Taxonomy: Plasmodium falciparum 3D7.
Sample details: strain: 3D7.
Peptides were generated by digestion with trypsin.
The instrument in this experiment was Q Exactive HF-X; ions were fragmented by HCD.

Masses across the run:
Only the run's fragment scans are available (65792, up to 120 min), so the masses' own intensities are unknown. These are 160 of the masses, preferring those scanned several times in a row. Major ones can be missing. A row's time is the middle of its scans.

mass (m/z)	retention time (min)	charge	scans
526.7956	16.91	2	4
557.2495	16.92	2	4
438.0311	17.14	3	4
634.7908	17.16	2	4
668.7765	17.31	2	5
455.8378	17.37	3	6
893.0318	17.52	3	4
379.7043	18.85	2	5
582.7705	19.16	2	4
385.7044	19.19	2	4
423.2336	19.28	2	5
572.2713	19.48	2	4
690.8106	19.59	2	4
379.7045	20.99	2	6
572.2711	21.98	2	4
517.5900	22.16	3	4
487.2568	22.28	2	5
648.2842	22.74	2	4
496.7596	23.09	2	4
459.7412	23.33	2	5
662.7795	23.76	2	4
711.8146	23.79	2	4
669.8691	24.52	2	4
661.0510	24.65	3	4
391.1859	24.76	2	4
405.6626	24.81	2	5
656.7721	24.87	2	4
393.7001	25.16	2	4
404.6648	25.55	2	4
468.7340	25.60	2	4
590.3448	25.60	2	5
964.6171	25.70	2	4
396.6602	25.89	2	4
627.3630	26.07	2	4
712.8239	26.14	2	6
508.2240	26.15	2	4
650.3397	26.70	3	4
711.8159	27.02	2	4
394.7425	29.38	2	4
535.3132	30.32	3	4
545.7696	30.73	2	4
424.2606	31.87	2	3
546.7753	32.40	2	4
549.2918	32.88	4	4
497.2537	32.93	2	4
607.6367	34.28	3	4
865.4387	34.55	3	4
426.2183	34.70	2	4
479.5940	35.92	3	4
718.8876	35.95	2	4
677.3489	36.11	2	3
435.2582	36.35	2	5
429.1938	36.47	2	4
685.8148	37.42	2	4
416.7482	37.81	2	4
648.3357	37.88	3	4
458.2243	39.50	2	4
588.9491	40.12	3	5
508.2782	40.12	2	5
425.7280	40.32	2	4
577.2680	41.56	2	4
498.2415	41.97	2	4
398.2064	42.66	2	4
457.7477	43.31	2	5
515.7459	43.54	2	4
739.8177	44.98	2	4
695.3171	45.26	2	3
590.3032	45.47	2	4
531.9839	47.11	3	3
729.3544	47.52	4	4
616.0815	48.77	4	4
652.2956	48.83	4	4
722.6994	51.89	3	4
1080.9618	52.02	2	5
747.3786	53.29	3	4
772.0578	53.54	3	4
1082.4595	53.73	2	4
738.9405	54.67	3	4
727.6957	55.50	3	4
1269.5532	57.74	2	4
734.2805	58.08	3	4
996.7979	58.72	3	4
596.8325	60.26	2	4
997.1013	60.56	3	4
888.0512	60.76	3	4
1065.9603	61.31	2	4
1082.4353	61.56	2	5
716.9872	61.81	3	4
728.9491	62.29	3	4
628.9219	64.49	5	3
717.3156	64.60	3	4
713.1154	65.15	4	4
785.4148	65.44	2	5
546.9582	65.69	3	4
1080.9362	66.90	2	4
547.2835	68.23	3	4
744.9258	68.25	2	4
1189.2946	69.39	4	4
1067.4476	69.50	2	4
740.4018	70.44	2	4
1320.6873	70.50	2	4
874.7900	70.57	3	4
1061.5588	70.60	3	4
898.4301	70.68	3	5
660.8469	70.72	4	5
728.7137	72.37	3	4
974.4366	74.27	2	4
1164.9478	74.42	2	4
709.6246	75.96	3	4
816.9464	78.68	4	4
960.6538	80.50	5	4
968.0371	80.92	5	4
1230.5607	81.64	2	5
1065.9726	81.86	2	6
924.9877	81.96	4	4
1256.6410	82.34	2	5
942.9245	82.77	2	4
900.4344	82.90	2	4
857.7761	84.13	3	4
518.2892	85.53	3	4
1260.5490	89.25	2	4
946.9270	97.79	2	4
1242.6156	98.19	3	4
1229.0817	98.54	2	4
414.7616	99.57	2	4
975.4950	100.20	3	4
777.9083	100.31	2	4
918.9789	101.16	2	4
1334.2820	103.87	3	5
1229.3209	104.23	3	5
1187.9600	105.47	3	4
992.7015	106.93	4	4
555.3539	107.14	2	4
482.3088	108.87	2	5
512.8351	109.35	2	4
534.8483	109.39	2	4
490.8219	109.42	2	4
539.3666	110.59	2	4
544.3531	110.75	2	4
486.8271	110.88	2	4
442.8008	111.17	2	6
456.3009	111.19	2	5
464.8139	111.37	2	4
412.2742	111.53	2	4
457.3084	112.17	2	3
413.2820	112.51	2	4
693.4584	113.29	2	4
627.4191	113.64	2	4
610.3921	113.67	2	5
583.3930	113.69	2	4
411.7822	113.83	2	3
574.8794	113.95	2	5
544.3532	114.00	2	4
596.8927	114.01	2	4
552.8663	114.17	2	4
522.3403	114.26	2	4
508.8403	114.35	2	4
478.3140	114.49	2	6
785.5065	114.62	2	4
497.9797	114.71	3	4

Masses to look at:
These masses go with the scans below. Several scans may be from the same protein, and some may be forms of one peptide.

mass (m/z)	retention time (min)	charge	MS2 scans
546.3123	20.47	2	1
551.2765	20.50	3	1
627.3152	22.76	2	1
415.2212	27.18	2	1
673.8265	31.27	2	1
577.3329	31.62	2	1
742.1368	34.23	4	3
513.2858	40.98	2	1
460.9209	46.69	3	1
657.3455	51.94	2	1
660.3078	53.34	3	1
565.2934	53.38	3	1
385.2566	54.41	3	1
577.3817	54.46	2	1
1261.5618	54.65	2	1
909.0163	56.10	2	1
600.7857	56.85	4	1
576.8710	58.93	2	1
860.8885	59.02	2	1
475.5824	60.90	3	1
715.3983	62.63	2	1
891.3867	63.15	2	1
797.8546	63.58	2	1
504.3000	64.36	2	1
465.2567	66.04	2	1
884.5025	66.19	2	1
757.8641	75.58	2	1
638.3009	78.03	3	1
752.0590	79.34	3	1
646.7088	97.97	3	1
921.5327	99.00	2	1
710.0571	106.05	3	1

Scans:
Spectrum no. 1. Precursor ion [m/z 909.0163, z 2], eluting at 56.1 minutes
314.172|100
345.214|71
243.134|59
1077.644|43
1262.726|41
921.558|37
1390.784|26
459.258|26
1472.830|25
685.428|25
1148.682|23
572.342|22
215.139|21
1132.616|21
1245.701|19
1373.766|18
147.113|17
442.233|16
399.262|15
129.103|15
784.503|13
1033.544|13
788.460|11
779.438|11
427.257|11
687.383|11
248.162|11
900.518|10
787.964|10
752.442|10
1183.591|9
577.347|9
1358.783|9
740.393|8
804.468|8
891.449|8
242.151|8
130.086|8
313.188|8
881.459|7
Matched peaks: y1+ (147.113); y2+ (248.162); y3+ (345.214); y4+ (459.258); y5+ (572.342); y6+ (685.428); y7+ (784.503); y8+ (921.558); y10+ (1077.644); y11+ (1148.682); y12+ (1262.726); y13+ (1390.784); y14++ (752.442); y15++ (787.964); b2+ (243.134); b3+ (314.172); b4+ (427.257); b7+ (740.393); b10+ (1033.544); b11+ (1132.616); b12+ (1245.701); b13+ (1358.783); b14+ (1472.830); y1-H2O+ (129.103); y1-NH3+ (130.086); y4-NH3+ (442.233); y13-NH3+ (1373.766); y13-NH3++ (687.383); y15-NH3++ (779.438); a2+ (215.139); a4+ (399.262); internal-LQ (242.151); internal-ALQ (313.188); y15++ isotope (788.460)
Candidates, best first:
* IEALQNAGVHVILNPTK | high
Source protein: Succinate--CoA ligase [ADP-forming] subunit alpha, mitochondrial (PF3D7_1108500, Q8IIR8)

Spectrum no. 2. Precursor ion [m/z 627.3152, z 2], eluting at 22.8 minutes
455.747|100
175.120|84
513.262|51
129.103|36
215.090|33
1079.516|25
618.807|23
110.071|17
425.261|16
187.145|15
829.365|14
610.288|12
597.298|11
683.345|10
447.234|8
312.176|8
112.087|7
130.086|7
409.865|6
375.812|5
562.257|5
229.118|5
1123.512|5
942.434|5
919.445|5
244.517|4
Matched peaks: y1+ (175.120); y2+ (312.176); y3+ (425.261); y5+ (683.345); y7++ (455.747); y8++ (513.262); b2+ (229.118); b7+ (829.365); b8+ (942.434); b9+ (1079.516); y7-NH3++ (447.234); y9-NH3+ (1123.512); y9-NH3++ (562.257); precursor-NH3++ (618.807); imm. H (110.071); imm. R-NH3 (112.087)
Candidates, best first:
* IDDAREELHR | high
Source protein: ADP-ribosylation factor 1 (ARF1, Q7KQL3)

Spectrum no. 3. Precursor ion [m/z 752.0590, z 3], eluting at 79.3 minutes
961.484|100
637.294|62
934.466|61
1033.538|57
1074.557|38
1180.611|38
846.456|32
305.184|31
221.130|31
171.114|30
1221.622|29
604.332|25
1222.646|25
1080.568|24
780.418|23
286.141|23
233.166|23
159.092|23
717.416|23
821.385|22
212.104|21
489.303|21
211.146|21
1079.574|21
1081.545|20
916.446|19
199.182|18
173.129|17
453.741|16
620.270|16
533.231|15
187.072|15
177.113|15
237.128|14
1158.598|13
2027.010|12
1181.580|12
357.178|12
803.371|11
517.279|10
Matched peaks: -
Candidates, best first: unknown

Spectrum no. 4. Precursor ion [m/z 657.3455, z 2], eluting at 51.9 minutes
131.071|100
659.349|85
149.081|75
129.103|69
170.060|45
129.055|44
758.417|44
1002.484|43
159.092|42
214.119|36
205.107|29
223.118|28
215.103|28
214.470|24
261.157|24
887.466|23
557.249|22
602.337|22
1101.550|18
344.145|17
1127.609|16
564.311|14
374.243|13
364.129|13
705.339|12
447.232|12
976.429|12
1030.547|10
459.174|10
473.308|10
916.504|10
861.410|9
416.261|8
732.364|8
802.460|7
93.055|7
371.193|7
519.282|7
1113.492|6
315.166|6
Matched peaks: y2+ (261.157); y3+ (374.243); y4+ (473.308); y7+ (802.460); y8+ (916.504); y9+ (1030.547); y10+ (1127.609); y10++ (564.311); y1-H2O+ (129.103); imm. W (159.092)
Candidates, best first:
* WPNNTVEVLNK | fairly high
Source protein: Deubiquitinating enzyme MINDY-3/4 conserved domain-containing protein (PF3D7_0630600, C6KTE1)

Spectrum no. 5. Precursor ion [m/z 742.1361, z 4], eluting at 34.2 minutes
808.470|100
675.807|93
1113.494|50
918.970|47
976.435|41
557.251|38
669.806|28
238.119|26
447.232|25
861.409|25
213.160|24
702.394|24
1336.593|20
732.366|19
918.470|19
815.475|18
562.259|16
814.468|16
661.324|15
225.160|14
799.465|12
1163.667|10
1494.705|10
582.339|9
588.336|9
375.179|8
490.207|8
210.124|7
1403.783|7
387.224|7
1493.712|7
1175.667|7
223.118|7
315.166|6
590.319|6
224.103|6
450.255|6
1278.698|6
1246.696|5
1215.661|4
Matched peaks: -
Candidates, best first: no confident match

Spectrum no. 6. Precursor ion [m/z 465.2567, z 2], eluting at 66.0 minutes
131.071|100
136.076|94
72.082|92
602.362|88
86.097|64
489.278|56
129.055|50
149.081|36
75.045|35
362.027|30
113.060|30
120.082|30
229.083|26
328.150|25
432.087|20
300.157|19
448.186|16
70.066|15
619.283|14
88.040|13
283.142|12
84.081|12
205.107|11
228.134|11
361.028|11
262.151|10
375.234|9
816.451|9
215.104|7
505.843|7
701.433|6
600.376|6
Matched peaks: y2+ (262.151); y3+ (375.234); y4+ (489.278); y5+ (602.362); y6+ (701.433); y7+ (816.451); b2+ (229.083); b3+ (328.150); a3+ (300.157); internal-DV (215.104); internal-IN (228.134); imm. V (72.082); imm. L/I (86.097); imm. D (88.040)
Candidates, best first:
* [Acetyl]-ADVINISR | high
Source protein: Ribonucleoside-diphosphate reductase small chain, putative (PF3D7_1405600, Q8IM38)

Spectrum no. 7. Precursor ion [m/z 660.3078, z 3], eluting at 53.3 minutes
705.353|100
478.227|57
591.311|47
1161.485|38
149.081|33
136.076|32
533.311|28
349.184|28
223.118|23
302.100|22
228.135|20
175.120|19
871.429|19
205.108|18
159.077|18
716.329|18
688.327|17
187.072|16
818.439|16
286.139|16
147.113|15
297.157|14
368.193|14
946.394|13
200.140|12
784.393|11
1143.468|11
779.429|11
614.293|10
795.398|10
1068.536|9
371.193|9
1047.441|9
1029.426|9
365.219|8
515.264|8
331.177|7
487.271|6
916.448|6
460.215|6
Matched peaks: y1+ (175.120); y3+ (349.184); y4+ (478.227); y5+ (591.311); y6+ (705.353); y7+ (818.439); b3+ (286.139); b9+ (946.394); b10+ (1047.441); b11+ (1161.485); y3-H2O+ (331.177); y4-H2O+ (460.215); y6-NH3+ (688.327); b10-H2O+ (1029.426); b11-H2O+ (1143.468); internal-NI-CO (200.140); internal-NI (228.135)
Candidates, best first:
* DGLSFHSSDTNINIESSR | high
Source protein: Sphingomyelin phosphodiesterase (PF3D7_1238600, Q8I537)

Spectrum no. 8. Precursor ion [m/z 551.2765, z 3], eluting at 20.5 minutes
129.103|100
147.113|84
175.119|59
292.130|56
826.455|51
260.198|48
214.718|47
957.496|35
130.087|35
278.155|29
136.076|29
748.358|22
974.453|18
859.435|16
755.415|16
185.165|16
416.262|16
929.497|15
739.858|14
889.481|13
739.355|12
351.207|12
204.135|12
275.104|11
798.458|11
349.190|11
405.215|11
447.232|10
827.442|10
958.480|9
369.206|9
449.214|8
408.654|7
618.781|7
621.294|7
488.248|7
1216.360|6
Matched peaks: y1+ (175.119); y3+ (416.262); y5++ (351.207); y13++ (748.358); b3+ (449.214); b5+ (621.294); b11++ (618.781); b13++ (739.355); y13-NH3++ (739.858); imm. Y (136.076)
Candidates, best first:
* RYEATSGGEREIQR | fairly high
Source protein: 26S proteasome regulatory subunit 4 homolog (PF3D7_1008400, Q8IJW0)

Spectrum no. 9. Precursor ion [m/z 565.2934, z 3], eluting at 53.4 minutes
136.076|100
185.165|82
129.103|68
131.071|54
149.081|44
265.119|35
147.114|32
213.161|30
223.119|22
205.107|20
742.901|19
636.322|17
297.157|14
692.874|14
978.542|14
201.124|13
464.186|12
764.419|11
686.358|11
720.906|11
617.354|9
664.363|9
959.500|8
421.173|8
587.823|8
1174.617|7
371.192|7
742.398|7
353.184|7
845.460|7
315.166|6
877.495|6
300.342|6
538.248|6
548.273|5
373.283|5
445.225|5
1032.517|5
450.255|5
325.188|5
Matched peaks: y1+ (147.114); y3+ (373.283); y5+ (617.354); y7+ (845.460); y8+ (959.500); y10++ (587.823); b3+ (421.173); y1-H2O+ (129.103); y12-NH3++ (692.874); a2+ (265.119); internal-QVS-H2O (297.157); internal-QVS (315.166); imm. Y (136.076)
Candidates, best first:
* YEQVSKNDLDEILK | high
Source protein: Elongation factor G, mitochondrial (PF3D7_1233000, Q8I592)

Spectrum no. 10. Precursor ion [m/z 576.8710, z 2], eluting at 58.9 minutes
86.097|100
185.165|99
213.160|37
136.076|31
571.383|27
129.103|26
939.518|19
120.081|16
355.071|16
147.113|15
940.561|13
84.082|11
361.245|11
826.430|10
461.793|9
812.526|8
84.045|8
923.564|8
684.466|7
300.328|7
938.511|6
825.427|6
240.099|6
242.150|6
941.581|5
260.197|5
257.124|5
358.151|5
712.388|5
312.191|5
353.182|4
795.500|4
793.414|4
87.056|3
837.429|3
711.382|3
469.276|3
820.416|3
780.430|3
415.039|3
Matched peaks: y1+ (147.113); y2+ (260.197); y3+ (361.245); y5+ (571.383); y6+ (684.466); y7+ (812.526); b2+ (213.160); b4+ (469.276); y1-H2O+ (129.103); y7-NH3+ (795.500); y8-NH3+ (923.564); y8-H2O++ (461.793); a2+ (185.165); internal-IQ (242.150); internal-QQ (257.124); internal-PIT (312.191); imm. Q-NH3 (84.045); imm. K-NH3 (84.082); imm. L/I (86.097)
Candidates, best first:
* VIQQLPITIK | high
Source protein: IWS1-like protein, putative (PF3D7_1108000, Q8IIS2)

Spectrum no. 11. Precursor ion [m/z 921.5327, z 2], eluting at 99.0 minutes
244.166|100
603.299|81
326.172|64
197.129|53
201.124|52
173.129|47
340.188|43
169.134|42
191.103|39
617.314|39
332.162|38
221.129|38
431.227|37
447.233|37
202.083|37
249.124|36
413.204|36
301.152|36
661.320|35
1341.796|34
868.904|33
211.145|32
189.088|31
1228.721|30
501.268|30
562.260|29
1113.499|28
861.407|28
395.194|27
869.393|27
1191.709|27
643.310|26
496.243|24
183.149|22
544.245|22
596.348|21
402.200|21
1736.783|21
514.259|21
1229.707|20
Matched peaks: y2+ (244.166); y11+ (1228.721); y12+ (1341.796); b2+ (201.124); b4+ (402.200); b5+ (501.268); a2+ (173.129); internal-VSN (301.152)
Candidates, best first:
* TVSNVLSETIQSILIPK | fairly high
Source protein: Signal recognition particle receptor subunit alpha, putative (PF3D7_1366600, Q8ID42)

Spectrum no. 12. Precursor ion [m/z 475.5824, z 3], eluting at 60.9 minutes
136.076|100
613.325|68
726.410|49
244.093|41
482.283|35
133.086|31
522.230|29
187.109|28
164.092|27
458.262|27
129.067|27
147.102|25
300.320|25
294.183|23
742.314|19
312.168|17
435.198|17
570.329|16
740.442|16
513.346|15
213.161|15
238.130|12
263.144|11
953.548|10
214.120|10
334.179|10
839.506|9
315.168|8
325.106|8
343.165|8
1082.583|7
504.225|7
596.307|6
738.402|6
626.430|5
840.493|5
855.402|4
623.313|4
Matched peaks: y4+ (482.283); y5+ (613.325); y6+ (726.410); y7+ (839.506); y8+ (953.548); y9+ (1082.583); b2+ (129.067); b3+ (244.093); b4+ (343.165); y5-NH3+ (596.307); a4+ (315.168)
Candidates, best first:
* AGDVENIIMGLHR | high
Source protein: Nuclear cap-binding protein subunit 2 (PF3D7_0415500, Q8I1T2)

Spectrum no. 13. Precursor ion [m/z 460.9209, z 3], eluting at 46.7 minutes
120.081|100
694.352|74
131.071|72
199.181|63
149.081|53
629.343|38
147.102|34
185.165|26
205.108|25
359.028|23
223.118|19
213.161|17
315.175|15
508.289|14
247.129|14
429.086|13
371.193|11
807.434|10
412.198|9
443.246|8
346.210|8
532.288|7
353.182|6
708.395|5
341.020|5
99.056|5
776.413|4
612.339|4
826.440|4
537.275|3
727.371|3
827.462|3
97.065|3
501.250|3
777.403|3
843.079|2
Matched peaks: y5+ (612.339); y6+ (727.371); y7+ (826.440); b2+ (213.161); a2+ (185.165)
Candidates, best first:
* VLDNLVDHTINK | fairly high
Source protein: Nuclear cap-binding protein subunit 2 (PF3D7_0415500, Q8I1T2)

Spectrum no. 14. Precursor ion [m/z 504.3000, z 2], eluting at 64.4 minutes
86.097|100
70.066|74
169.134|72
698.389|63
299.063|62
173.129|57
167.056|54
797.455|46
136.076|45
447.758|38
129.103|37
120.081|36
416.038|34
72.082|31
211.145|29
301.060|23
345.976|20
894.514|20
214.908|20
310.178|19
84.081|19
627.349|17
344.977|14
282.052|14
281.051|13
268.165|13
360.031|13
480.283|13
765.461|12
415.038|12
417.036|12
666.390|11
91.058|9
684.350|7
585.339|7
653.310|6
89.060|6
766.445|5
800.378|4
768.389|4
Matched peaks: y2+ (310.178); y4+ (480.283); y5+ (627.349); y6+ (698.389); y7+ (797.455); y8+ (894.514); y8++ (447.758); b2+ (211.145); b6+ (585.339); y1-H2O+ (129.103); internal-PVA (268.165); imm. P (70.066); imm. V (72.082); imm. K-NH3 (84.081); imm. L/I (86.097); imm. F (120.081); imm. Y (136.076)
Candidates, best first:
* LPVAFGLYK | high
Source protein: Elongation factor 1-beta (PF3D7_0913200, Q8I320)

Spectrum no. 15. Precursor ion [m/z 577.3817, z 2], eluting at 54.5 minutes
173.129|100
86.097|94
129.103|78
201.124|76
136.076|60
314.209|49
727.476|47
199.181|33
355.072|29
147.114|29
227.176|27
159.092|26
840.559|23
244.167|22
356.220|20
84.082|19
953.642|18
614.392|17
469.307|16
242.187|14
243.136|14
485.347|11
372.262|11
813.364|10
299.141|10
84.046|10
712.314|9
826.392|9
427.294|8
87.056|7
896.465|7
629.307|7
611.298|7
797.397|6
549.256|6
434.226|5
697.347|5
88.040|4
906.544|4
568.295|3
Matched peaks: y1+ (147.114); y2+ (244.167); y3+ (372.262); y4+ (485.347); y5+ (614.392); y6+ (727.476); y7+ (840.559); y8+ (953.642); b2+ (201.124); b3+ (314.209); b4+ (427.294); y1-H2O+ (129.103); a2+ (173.129); internal-IL-CO (199.181); internal-IL (227.176); internal-IK (242.187); internal-IE (243.136); internal-IIE (356.220); internal-LIIE (469.307); imm. E-H2O (84.046); imm. K-NH3 (84.082); imm. L/I (86.097)
Candidates, best first:
* SILIIEIKPK | high
Source protein: Elongation factor 1-beta (PF3D7_0913200, Q8I320)

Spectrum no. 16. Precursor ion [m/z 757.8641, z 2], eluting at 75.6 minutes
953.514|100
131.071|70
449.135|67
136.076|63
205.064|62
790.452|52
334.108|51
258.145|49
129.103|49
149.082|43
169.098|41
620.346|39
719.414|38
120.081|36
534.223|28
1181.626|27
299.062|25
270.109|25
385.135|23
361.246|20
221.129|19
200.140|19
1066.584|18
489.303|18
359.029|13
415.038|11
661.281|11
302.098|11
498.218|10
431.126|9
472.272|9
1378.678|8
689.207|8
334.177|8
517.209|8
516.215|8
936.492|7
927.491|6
Matched peaks: y3+ (361.246); y4+ (489.303); y5+ (620.346); y6+ (719.414); y7+ (790.452); y8+ (953.514); y10+ (1181.626); b2+ (205.064); b3+ (334.108); b4+ (449.135); y1-H2O+ (129.103); y8-NH3+ (936.492); b3-CH4SO+ (270.109); b4-CH4SO+ (385.135); b4-H2O+ (431.126); b5-CH4SO+ (498.218); b6-CH4SO+ (661.281); internal-GED (302.098); internal-YAV (334.177); imm. Y (136.076)
Candidates, best first:
* M[Oxidation]GEDIYAVMQTLK | high
Source protein: Succinate--CoA ligase [ADP-forming] subunit alpha, mitochondrial (PF3D7_1108500, Q8IIR8)

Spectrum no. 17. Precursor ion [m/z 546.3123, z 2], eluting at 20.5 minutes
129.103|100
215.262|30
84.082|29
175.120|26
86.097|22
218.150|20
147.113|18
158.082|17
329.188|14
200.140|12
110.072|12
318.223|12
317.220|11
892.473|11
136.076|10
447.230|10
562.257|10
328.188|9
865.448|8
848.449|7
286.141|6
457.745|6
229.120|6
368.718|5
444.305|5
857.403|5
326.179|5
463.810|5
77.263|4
Matched peaks: -
Candidates, best first: not identified

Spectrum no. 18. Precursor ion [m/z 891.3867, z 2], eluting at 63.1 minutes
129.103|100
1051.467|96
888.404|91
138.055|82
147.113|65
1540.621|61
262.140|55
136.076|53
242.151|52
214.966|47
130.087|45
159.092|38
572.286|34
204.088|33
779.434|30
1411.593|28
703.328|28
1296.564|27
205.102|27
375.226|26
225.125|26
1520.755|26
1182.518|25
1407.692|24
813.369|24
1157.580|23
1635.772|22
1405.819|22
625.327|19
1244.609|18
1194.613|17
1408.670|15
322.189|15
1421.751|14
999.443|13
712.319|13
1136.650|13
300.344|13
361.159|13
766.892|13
Matched peaks: y2+ (322.189); y4+ (572.286); y5+ (703.328); y7+ (888.404); y8+ (1051.467); y9+ (1182.518); y10+ (1296.564); y11+ (1411.593); y12+ (1540.621); b2+ (242.151); y6-H2O+ (813.369); b2-NH3+ (225.125); imm. Y (136.076)
Candidates, best first:
* IQEDNMYGQMSYFR | high
Source protein: Elongation factor G, mitochondrial (PF3D7_1233000, Q8I592)

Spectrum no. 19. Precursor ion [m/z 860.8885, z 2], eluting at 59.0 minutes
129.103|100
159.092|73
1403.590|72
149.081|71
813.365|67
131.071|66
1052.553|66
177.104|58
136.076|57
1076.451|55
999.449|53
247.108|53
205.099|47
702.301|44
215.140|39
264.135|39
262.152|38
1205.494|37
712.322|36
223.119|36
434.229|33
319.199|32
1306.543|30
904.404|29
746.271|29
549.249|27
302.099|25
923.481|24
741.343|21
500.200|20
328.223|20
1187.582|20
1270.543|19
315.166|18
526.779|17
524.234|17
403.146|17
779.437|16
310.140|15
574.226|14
Matched peaks: y6+ (741.343); y7+ (904.404); y9+ (1076.451); y10+ (1205.494); y11+ (1306.543); y12+ (1403.590); y12++ (702.301); b2+ (205.099); y1-H2O+ (129.103); a2+ (177.104); internal-EGD (302.099); internal-TEGD (403.146); internal-PTEGD (500.200); imm. Y (136.076)
Candidates, best first:
* GFLPTEGDYSYEQSK | high
Source protein: Serine repeat antigen 3 (PF3D7_0207800, O96165)

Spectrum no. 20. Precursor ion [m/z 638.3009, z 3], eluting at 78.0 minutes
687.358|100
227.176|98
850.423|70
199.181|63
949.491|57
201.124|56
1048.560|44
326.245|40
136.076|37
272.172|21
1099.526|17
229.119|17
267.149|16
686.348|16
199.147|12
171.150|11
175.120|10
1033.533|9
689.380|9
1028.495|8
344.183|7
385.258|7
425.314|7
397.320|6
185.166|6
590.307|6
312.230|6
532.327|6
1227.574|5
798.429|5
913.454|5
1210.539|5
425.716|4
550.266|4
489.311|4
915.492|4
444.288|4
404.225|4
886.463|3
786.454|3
Matched peaks: y1+ (175.120); y2+ (272.172); y3+ (385.258); y4+ (532.327); y6+ (798.429); y7+ (913.454); y8+ (1028.495); y9+ (1099.526); y9++ (550.266); y10+ (1227.574); b2+ (229.119); y10-NH3+ (1210.539); a2+ (201.124); imm. Y (136.076)
Candidates, best first:
* DIFFYQADDEHFIPR | high
Source protein: Tubulin gamma chain (PF3D7_0803700, Q8IAN7)
Apparently also in the isolation window: LLVVYPWTQR (2+, m/z 637.87): b2+ (227.176); b3+ (326.245); y3+ (404.225); b4+ (425.314); y4+ (590.307); y5+ (687.358); y6+ (850.423); y7+ (949.491); y8+ (1048.560)

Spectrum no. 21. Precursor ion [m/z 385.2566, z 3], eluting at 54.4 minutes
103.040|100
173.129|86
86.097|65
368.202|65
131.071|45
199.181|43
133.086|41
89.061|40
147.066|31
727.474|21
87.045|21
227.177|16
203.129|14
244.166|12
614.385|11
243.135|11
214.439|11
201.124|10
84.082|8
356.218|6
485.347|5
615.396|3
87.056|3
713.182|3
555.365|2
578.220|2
Same neutral mass as scan 15, in a different charge state and at about the same time. The peaks in common include that scan's b2+, y2+, y4+, y5+ and y6+.
Matched peaks: y2+ (244.166); y4+ (485.347); y5+ (614.385); y6+ (727.474); b2+ (201.124); a2+ (173.129); internal-IIE (356.218); imm. K-NH3 (84.082); imm. L/I (86.097)
Candidates, best first:
* SILIIEIKPK | high
Source protein: Elongation factor 1-beta (PF3D7_0913200, Q8I320)

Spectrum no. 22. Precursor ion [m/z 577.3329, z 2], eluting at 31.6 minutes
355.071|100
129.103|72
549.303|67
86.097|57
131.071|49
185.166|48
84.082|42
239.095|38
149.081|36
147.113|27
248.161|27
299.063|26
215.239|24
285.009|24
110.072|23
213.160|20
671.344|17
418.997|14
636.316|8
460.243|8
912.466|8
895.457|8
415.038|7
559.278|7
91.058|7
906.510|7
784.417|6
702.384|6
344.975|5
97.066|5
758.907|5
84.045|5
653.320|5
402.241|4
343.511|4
Matched peaks: y1+ (147.113); y2+ (248.161); y4+ (460.243); y6+ (671.344); y7+ (784.417); y8+ (912.466); b8+ (906.510); y1-H2O+ (129.103); y6-H2O+ (653.320); y8-NH3+ (895.457); imm. Q-NH3 (84.045); imm. K-NH3 (84.082); imm. L/I (86.097)
Candidates, best first:
* KIQLPNPDTK | high
Source protein: 26S proteasome regulatory subunit 4 homolog (PF3D7_1008400, Q8IJW0)

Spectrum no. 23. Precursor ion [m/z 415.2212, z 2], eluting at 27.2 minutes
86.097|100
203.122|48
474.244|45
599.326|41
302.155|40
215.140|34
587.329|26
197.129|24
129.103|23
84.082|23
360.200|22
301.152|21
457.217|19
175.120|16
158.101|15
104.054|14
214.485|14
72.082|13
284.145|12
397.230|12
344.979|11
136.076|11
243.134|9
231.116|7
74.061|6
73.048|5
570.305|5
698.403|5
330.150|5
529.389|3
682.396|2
Matched peaks: y1+ (175.120); y6+ (599.326); y7+ (698.403); b2+ (231.116); a2+ (203.122); imm. V (72.082); imm. M (104.054)
Candidates, best first:
* MVGGVNPR | fairly high
Source protein: Succinate--CoA ligase [ADP-forming] subunit alpha, mitochondrial (PF3D7_1108500, Q8IIR8)

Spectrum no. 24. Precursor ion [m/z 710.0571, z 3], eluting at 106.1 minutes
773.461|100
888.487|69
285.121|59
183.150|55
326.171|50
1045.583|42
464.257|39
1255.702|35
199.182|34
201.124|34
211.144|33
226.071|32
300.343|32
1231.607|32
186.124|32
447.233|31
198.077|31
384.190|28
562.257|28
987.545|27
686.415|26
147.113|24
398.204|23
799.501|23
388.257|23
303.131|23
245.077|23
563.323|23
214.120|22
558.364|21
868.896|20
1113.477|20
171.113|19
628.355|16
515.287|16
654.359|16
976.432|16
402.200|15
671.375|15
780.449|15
Matched peaks: y1+ (147.113); y4+ (464.257); y5+ (563.323); y7+ (773.461); y8+ (888.487); y9+ (987.545); b3+ (303.131); b4+ (402.200); b7+ (671.375); y4-NH3+ (447.233); b3-H2O+ (285.121); b4-H2O+ (384.190); internal-GI (171.113); internal-PL-CO (183.150); internal-PL (211.144); internal-DE (245.077); internal-DPL (326.171)
Candidates, best first:
* TNSVVGILLDEVDPLVSVMK | high
Source protein: 26S proteasome regulatory subunit 4 homolog (PF3D7_1008400, Q8IJW0)

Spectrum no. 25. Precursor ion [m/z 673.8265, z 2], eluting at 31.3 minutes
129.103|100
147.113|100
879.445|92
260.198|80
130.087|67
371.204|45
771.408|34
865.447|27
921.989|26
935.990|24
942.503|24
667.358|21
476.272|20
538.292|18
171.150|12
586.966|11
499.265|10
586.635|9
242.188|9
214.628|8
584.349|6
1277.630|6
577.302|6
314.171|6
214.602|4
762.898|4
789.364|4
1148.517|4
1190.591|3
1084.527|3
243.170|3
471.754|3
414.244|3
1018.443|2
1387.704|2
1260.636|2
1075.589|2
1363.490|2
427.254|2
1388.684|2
Matched peaks: -
Candidates, best first: unknown

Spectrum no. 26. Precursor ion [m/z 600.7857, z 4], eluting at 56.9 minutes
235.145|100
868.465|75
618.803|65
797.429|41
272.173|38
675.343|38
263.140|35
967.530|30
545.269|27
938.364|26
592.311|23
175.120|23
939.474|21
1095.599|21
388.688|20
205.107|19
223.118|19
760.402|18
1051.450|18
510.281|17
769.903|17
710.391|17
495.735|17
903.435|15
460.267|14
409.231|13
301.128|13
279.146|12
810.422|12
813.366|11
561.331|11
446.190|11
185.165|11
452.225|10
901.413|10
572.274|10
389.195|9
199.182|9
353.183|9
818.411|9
Matched peaks: y1+ (175.120); y3+ (460.267); y6++ (388.688); y8++ (495.735); y9++ (545.269); y10++ (618.803); y11++ (675.343); y13++ (760.402); b2+ (301.128); b8+ (938.364); b9+ (1051.450); y4-H2O++ (279.146); b3-H2O+ (446.190)
Candidates, best first:
* HYYSNTDGLIFVVDSNDRER | high
Source protein: ADP-ribosylation factor 1 (ARF1, Q7KQL3)

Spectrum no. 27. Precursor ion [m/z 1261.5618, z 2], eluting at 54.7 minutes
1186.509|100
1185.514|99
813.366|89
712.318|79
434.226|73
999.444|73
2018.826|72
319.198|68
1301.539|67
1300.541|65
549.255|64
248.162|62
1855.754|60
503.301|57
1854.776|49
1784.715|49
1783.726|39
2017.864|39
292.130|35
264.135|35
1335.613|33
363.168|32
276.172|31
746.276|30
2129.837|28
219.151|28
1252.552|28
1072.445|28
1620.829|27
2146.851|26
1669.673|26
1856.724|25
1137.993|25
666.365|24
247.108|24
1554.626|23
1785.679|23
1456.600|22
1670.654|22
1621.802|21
Matched peaks: y2+ (248.162); y3+ (319.198); y4+ (434.226); y5+ (549.255); y6+ (712.318); y7+ (813.366); y8+ (999.444); y10+ (1185.514); y11+ (1300.541); b4+ (503.301); b5+ (666.365); b20++ (1137.993); a2+ (219.151); precursor-H2O++ (1252.552); internal-QY-CO (264.135); internal-FK (276.172); internal-QY (292.130); y10+ isotope (1186.509); y11+ isotope (1301.539)
Candidates, best first:
* VFKQYGNDNGVDGEWTYDDATK | medium

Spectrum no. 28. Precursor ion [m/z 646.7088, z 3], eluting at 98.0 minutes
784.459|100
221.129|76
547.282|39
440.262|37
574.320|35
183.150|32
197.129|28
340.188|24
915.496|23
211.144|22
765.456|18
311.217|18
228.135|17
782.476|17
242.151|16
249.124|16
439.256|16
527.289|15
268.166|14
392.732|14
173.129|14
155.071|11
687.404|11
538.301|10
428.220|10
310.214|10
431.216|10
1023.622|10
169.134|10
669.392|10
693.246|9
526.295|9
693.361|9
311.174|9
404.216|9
Matched peaks: y3+ (404.216); y5+ (574.320); y6+ (687.404); y7+ (784.459); y7++ (392.732); y8+ (915.496); b2+ (228.135); b6+ (669.392); b7+ (782.476); b9+ (1023.622); b5-H2O+ (538.301); b7-NH3+ (765.456); internal-PIG (268.166)
Candidates, best first:
* LNLNTILLQMPIGIEQK | high
Source protein: Elongation factor G, mitochondrial (PF3D7_1233000, Q8I592)

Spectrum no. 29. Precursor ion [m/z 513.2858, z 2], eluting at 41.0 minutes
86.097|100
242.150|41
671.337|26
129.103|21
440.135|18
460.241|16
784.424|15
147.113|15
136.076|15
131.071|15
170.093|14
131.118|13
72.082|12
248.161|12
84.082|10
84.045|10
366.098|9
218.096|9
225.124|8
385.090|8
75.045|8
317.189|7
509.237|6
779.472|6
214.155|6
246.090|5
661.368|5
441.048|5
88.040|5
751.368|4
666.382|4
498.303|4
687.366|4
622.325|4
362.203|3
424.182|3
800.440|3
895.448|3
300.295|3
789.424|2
Compared with scan 22, this peptide measures about 128.09 Da lighter. Recurring here: that scan's y1+, y2+, y4+, y6+ and y7+.
Matched peaks: y1+ (147.113); y2+ (248.161); y4+ (460.241); y6+ (671.337); y7+ (784.424); b2+ (242.150); y1-H2O+ (129.103); y8-NH3+ (895.448); b2-NH3+ (225.124); a2+ (214.155); internal-PNPD (424.182); imm. Q-NH3 (84.045); imm. K-NH3 (84.082); imm. L/I (86.097); imm. D (88.040)
Candidates, best first:
* IQLPNPDTK | high
Source protein: 26S proteasome regulatory subunit 4 homolog (PF3D7_1008400, Q8IJW0)

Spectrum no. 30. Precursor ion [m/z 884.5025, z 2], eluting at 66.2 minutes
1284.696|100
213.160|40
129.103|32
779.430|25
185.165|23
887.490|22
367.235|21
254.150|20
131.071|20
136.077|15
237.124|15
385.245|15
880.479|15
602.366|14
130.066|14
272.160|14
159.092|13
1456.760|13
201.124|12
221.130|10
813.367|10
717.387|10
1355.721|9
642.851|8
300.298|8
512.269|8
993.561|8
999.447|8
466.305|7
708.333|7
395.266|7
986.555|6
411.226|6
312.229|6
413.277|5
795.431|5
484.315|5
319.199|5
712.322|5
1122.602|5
Matched peaks: y5+ (602.366); y6+ (717.387); y8+ (887.490); y9+ (986.555); y12+ (1284.696); y12++ (642.851); y13+ (1355.721); y14+ (1456.760); b2+ (213.160); b3+ (312.229); b4+ (413.277); b5+ (484.315); b4-H2O+ (395.266); b5-H2O+ (466.305); a2+ (185.165); internal-VT (201.124); internal-VTA-H2O (254.150); internal-VTA (272.160); internal-LVTA (385.245)
Candidates, best first:
* VLVTAPSNVAVDQLSVR | high
Source protein: Regulator of nonsense transcripts 1, putative (PF3D7_1005500, A0A143ZY29)

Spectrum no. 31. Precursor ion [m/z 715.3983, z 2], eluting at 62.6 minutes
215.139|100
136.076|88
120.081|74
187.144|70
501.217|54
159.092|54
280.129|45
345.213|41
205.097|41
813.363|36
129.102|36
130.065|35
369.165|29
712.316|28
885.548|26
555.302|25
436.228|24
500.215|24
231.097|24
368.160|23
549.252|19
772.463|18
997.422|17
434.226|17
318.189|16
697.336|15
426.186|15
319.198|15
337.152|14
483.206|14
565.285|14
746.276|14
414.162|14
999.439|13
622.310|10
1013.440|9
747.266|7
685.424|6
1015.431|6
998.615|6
Matched peaks: y3+ (345.213); y6+ (685.424); y7+ (772.463); y8+ (885.548); y9+ (998.615); b2+ (231.097); y1-H2O+ (129.102); b4-H2O+ (414.162)
Candidates, best first:
* TENSILSLQVPTK | fairly high
Source protein: RNA-binding protein, putative (PF3D7_0716000, Q8IBU0)

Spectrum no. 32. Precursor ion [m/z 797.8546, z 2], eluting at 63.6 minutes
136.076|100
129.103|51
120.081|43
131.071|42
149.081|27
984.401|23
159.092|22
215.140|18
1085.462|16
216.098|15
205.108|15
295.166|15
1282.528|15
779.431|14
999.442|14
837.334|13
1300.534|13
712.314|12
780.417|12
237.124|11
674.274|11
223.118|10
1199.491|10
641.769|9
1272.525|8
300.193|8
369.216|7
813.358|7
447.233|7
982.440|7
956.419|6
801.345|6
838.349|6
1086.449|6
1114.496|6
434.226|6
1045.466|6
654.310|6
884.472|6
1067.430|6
Matched peaks: y2+ (295.166); y10++ (654.310); b6+ (674.274); b7+ (837.334); b8+ (984.401); b9+ (1085.462); b10+ (1199.491); b11+ (1300.534); b9-H2O+ (1067.430); b11-H2O+ (1282.528); b11-H2O++ (641.769); internal-TN (216.098); imm. F (120.081); imm. Y (136.076)
Candidates, best first:
* SAERDDYFTNTYI | high
Source protein: Tubulin gamma chain (PF3D7_0803700, Q8IAN7)

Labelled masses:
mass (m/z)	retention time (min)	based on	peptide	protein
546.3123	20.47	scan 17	not assigned	-
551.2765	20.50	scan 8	RYEATSGGEREIQR	26S proteasome regulatory subunit 4 homolog (Q8IJW0)
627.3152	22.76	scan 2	IDDAREELHR	ARF1
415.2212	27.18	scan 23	MVGGVNPR	Succinate--CoA ligase [ADP-forming] subunit alpha, mitochondrial (Q8IIR8)
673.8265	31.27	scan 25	not assigned	-
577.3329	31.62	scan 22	KIQLPNPDTK	26S proteasome regulatory subunit 4 homolog (Q8IJW0)
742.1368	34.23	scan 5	not assigned	-
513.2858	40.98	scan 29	IQLPNPDTK	26S proteasome regulatory subunit 4 homolog (Q8IJW0)
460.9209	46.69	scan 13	VLDNLVDHTINK	Nuclear cap-binding protein subunit 2 (Q8I1T2)
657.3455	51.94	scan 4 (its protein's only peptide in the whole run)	WPNNTVEVLNK	Deubiquitinating enzyme MINDY-3/4 conserved domain-containing protein (C6KTE1) (rests on one peptide)
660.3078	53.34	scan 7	DGLSFHSSDTNINIESSR	Sphingomyelin phosphodiesterase (Q8I537)
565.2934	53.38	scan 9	YEQVSKNDLDEILK	Elongation factor G, mitochondrial (Q8I592)
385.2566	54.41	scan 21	SILIIEIKPK	Elongation factor 1-beta (Q8I320)
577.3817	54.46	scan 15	SILIIEIKPK	Elongation factor 1-beta (Q8I320)
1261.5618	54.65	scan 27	VFKQYGNDNGVDGEWTYDDATK (uncertain)	-
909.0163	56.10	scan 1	IEALQNAGVHVILNPTK	Succinate--CoA ligase [ADP-forming] subunit alpha, mitochondrial (Q8IIR8)
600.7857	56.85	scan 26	HYYSNTDGLIFVVDSNDRER	ARF1
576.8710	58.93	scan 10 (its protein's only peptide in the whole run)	VIQQLPITIK	IWS1-like protein, putative (Q8IIS2) (rests on one peptide)
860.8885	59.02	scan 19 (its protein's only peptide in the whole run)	GFLPTEGDYSYEQSK	Serine repeat antigen 3 (O96165) (rests on one peptide)
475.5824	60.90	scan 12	AGDVENIIMGLHR	Nuclear cap-binding protein subunit 2 (Q8I1T2)
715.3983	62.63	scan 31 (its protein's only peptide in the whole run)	TENSILSLQVPTK	RNA-binding protein, putative (Q8IBU0) (rests on one peptide)
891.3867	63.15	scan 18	IQEDNMYGQMSYFR	Elongation factor G, mitochondrial (Q8I592)
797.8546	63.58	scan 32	SAERDDYFTNTYI	Tubulin gamma chain (Q8IAN7)
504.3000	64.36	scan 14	LPVAFGLYK	Elongation factor 1-beta (Q8I320)
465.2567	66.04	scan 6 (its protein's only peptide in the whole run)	[Acetyl]-ADVINISR	Ribonucleoside-diphosphate reductase small chain, putative (Q8IM38) (rests on one peptide)
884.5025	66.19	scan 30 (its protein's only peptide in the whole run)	VLVTAPSNVAVDQLSVR	Regulator of nonsense transcripts 1, putative (A0A143ZY29) (rests on one peptide)
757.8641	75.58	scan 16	M[Oxidation]GEDIYAVMQTLK	Succinate--CoA ligase [ADP-forming] subunit alpha, mitochondrial (Q8IIR8)
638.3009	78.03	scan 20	DIFFYQADDEHFIPR	Tubulin gamma chain (Q8IAN7)
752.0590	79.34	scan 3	not assigned	-
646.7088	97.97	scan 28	LNLNTILLQMPIGIEQK	Elongation factor G, mitochondrial (Q8I592)
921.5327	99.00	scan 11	TVSNVLSETIQSILIPK	Signal recognition particle receptor subunit alpha, putative (Q8ID42)
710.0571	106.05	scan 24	TNSVVGILLDEVDPLVSVMK	26S proteasome regulatory subunit 4 homolog (Q8IJW0)

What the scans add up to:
- Scans 1, 16 and 23: 3 peptides of Succinate--CoA ligase [ADP-forming] subunit alpha, mitochondrial (PF3D7_1108500, Q8IIR8). These scans cover residues 56-63 and 298-327 of its 327 residues.
- Scans 2 and 26: 2 peptides of ADP-ribosylation factor 1 (ARF1, Q7KQL3). These scans cover residues 80-109 of its 181 residues.
- Scans 8, 22, 24 and 29: 4 peptides of 26S proteasome regulatory subunit 4 homolog (PF3D7_1008400, Q8IJW0). These scans cover residues 164-183, 302-315 and 358-367 of its 448 residues.
- Scans 9, 18 and 28: 3 peptides of Elongation factor G, mitochondrial (PF3D7_1233000, Q8I592). These scans cover residues 196-212, 422-435 and 785-798 of its 803 residues.
- Scans 12 and 13: 2 peptides of Nuclear cap-binding protein subunit 2 (PF3D7_0415500, Q8I1T2). These scans cover residues 57-69 and 143-154 of its 234 residues.
- Scans 14, 15 and 21: 2 peptides of Elongation factor 1-beta (PF3D7_0913200, Q8I320). These scans cover residues 154-163 and 194-202 of its 276 residues.
- Scans 20 and 32: 2 peptides of Tubulin gamma chain (PF3D7_0803700, Q8IAN7). These scans cover residues 49-63 and 440-452 of its 452 residues.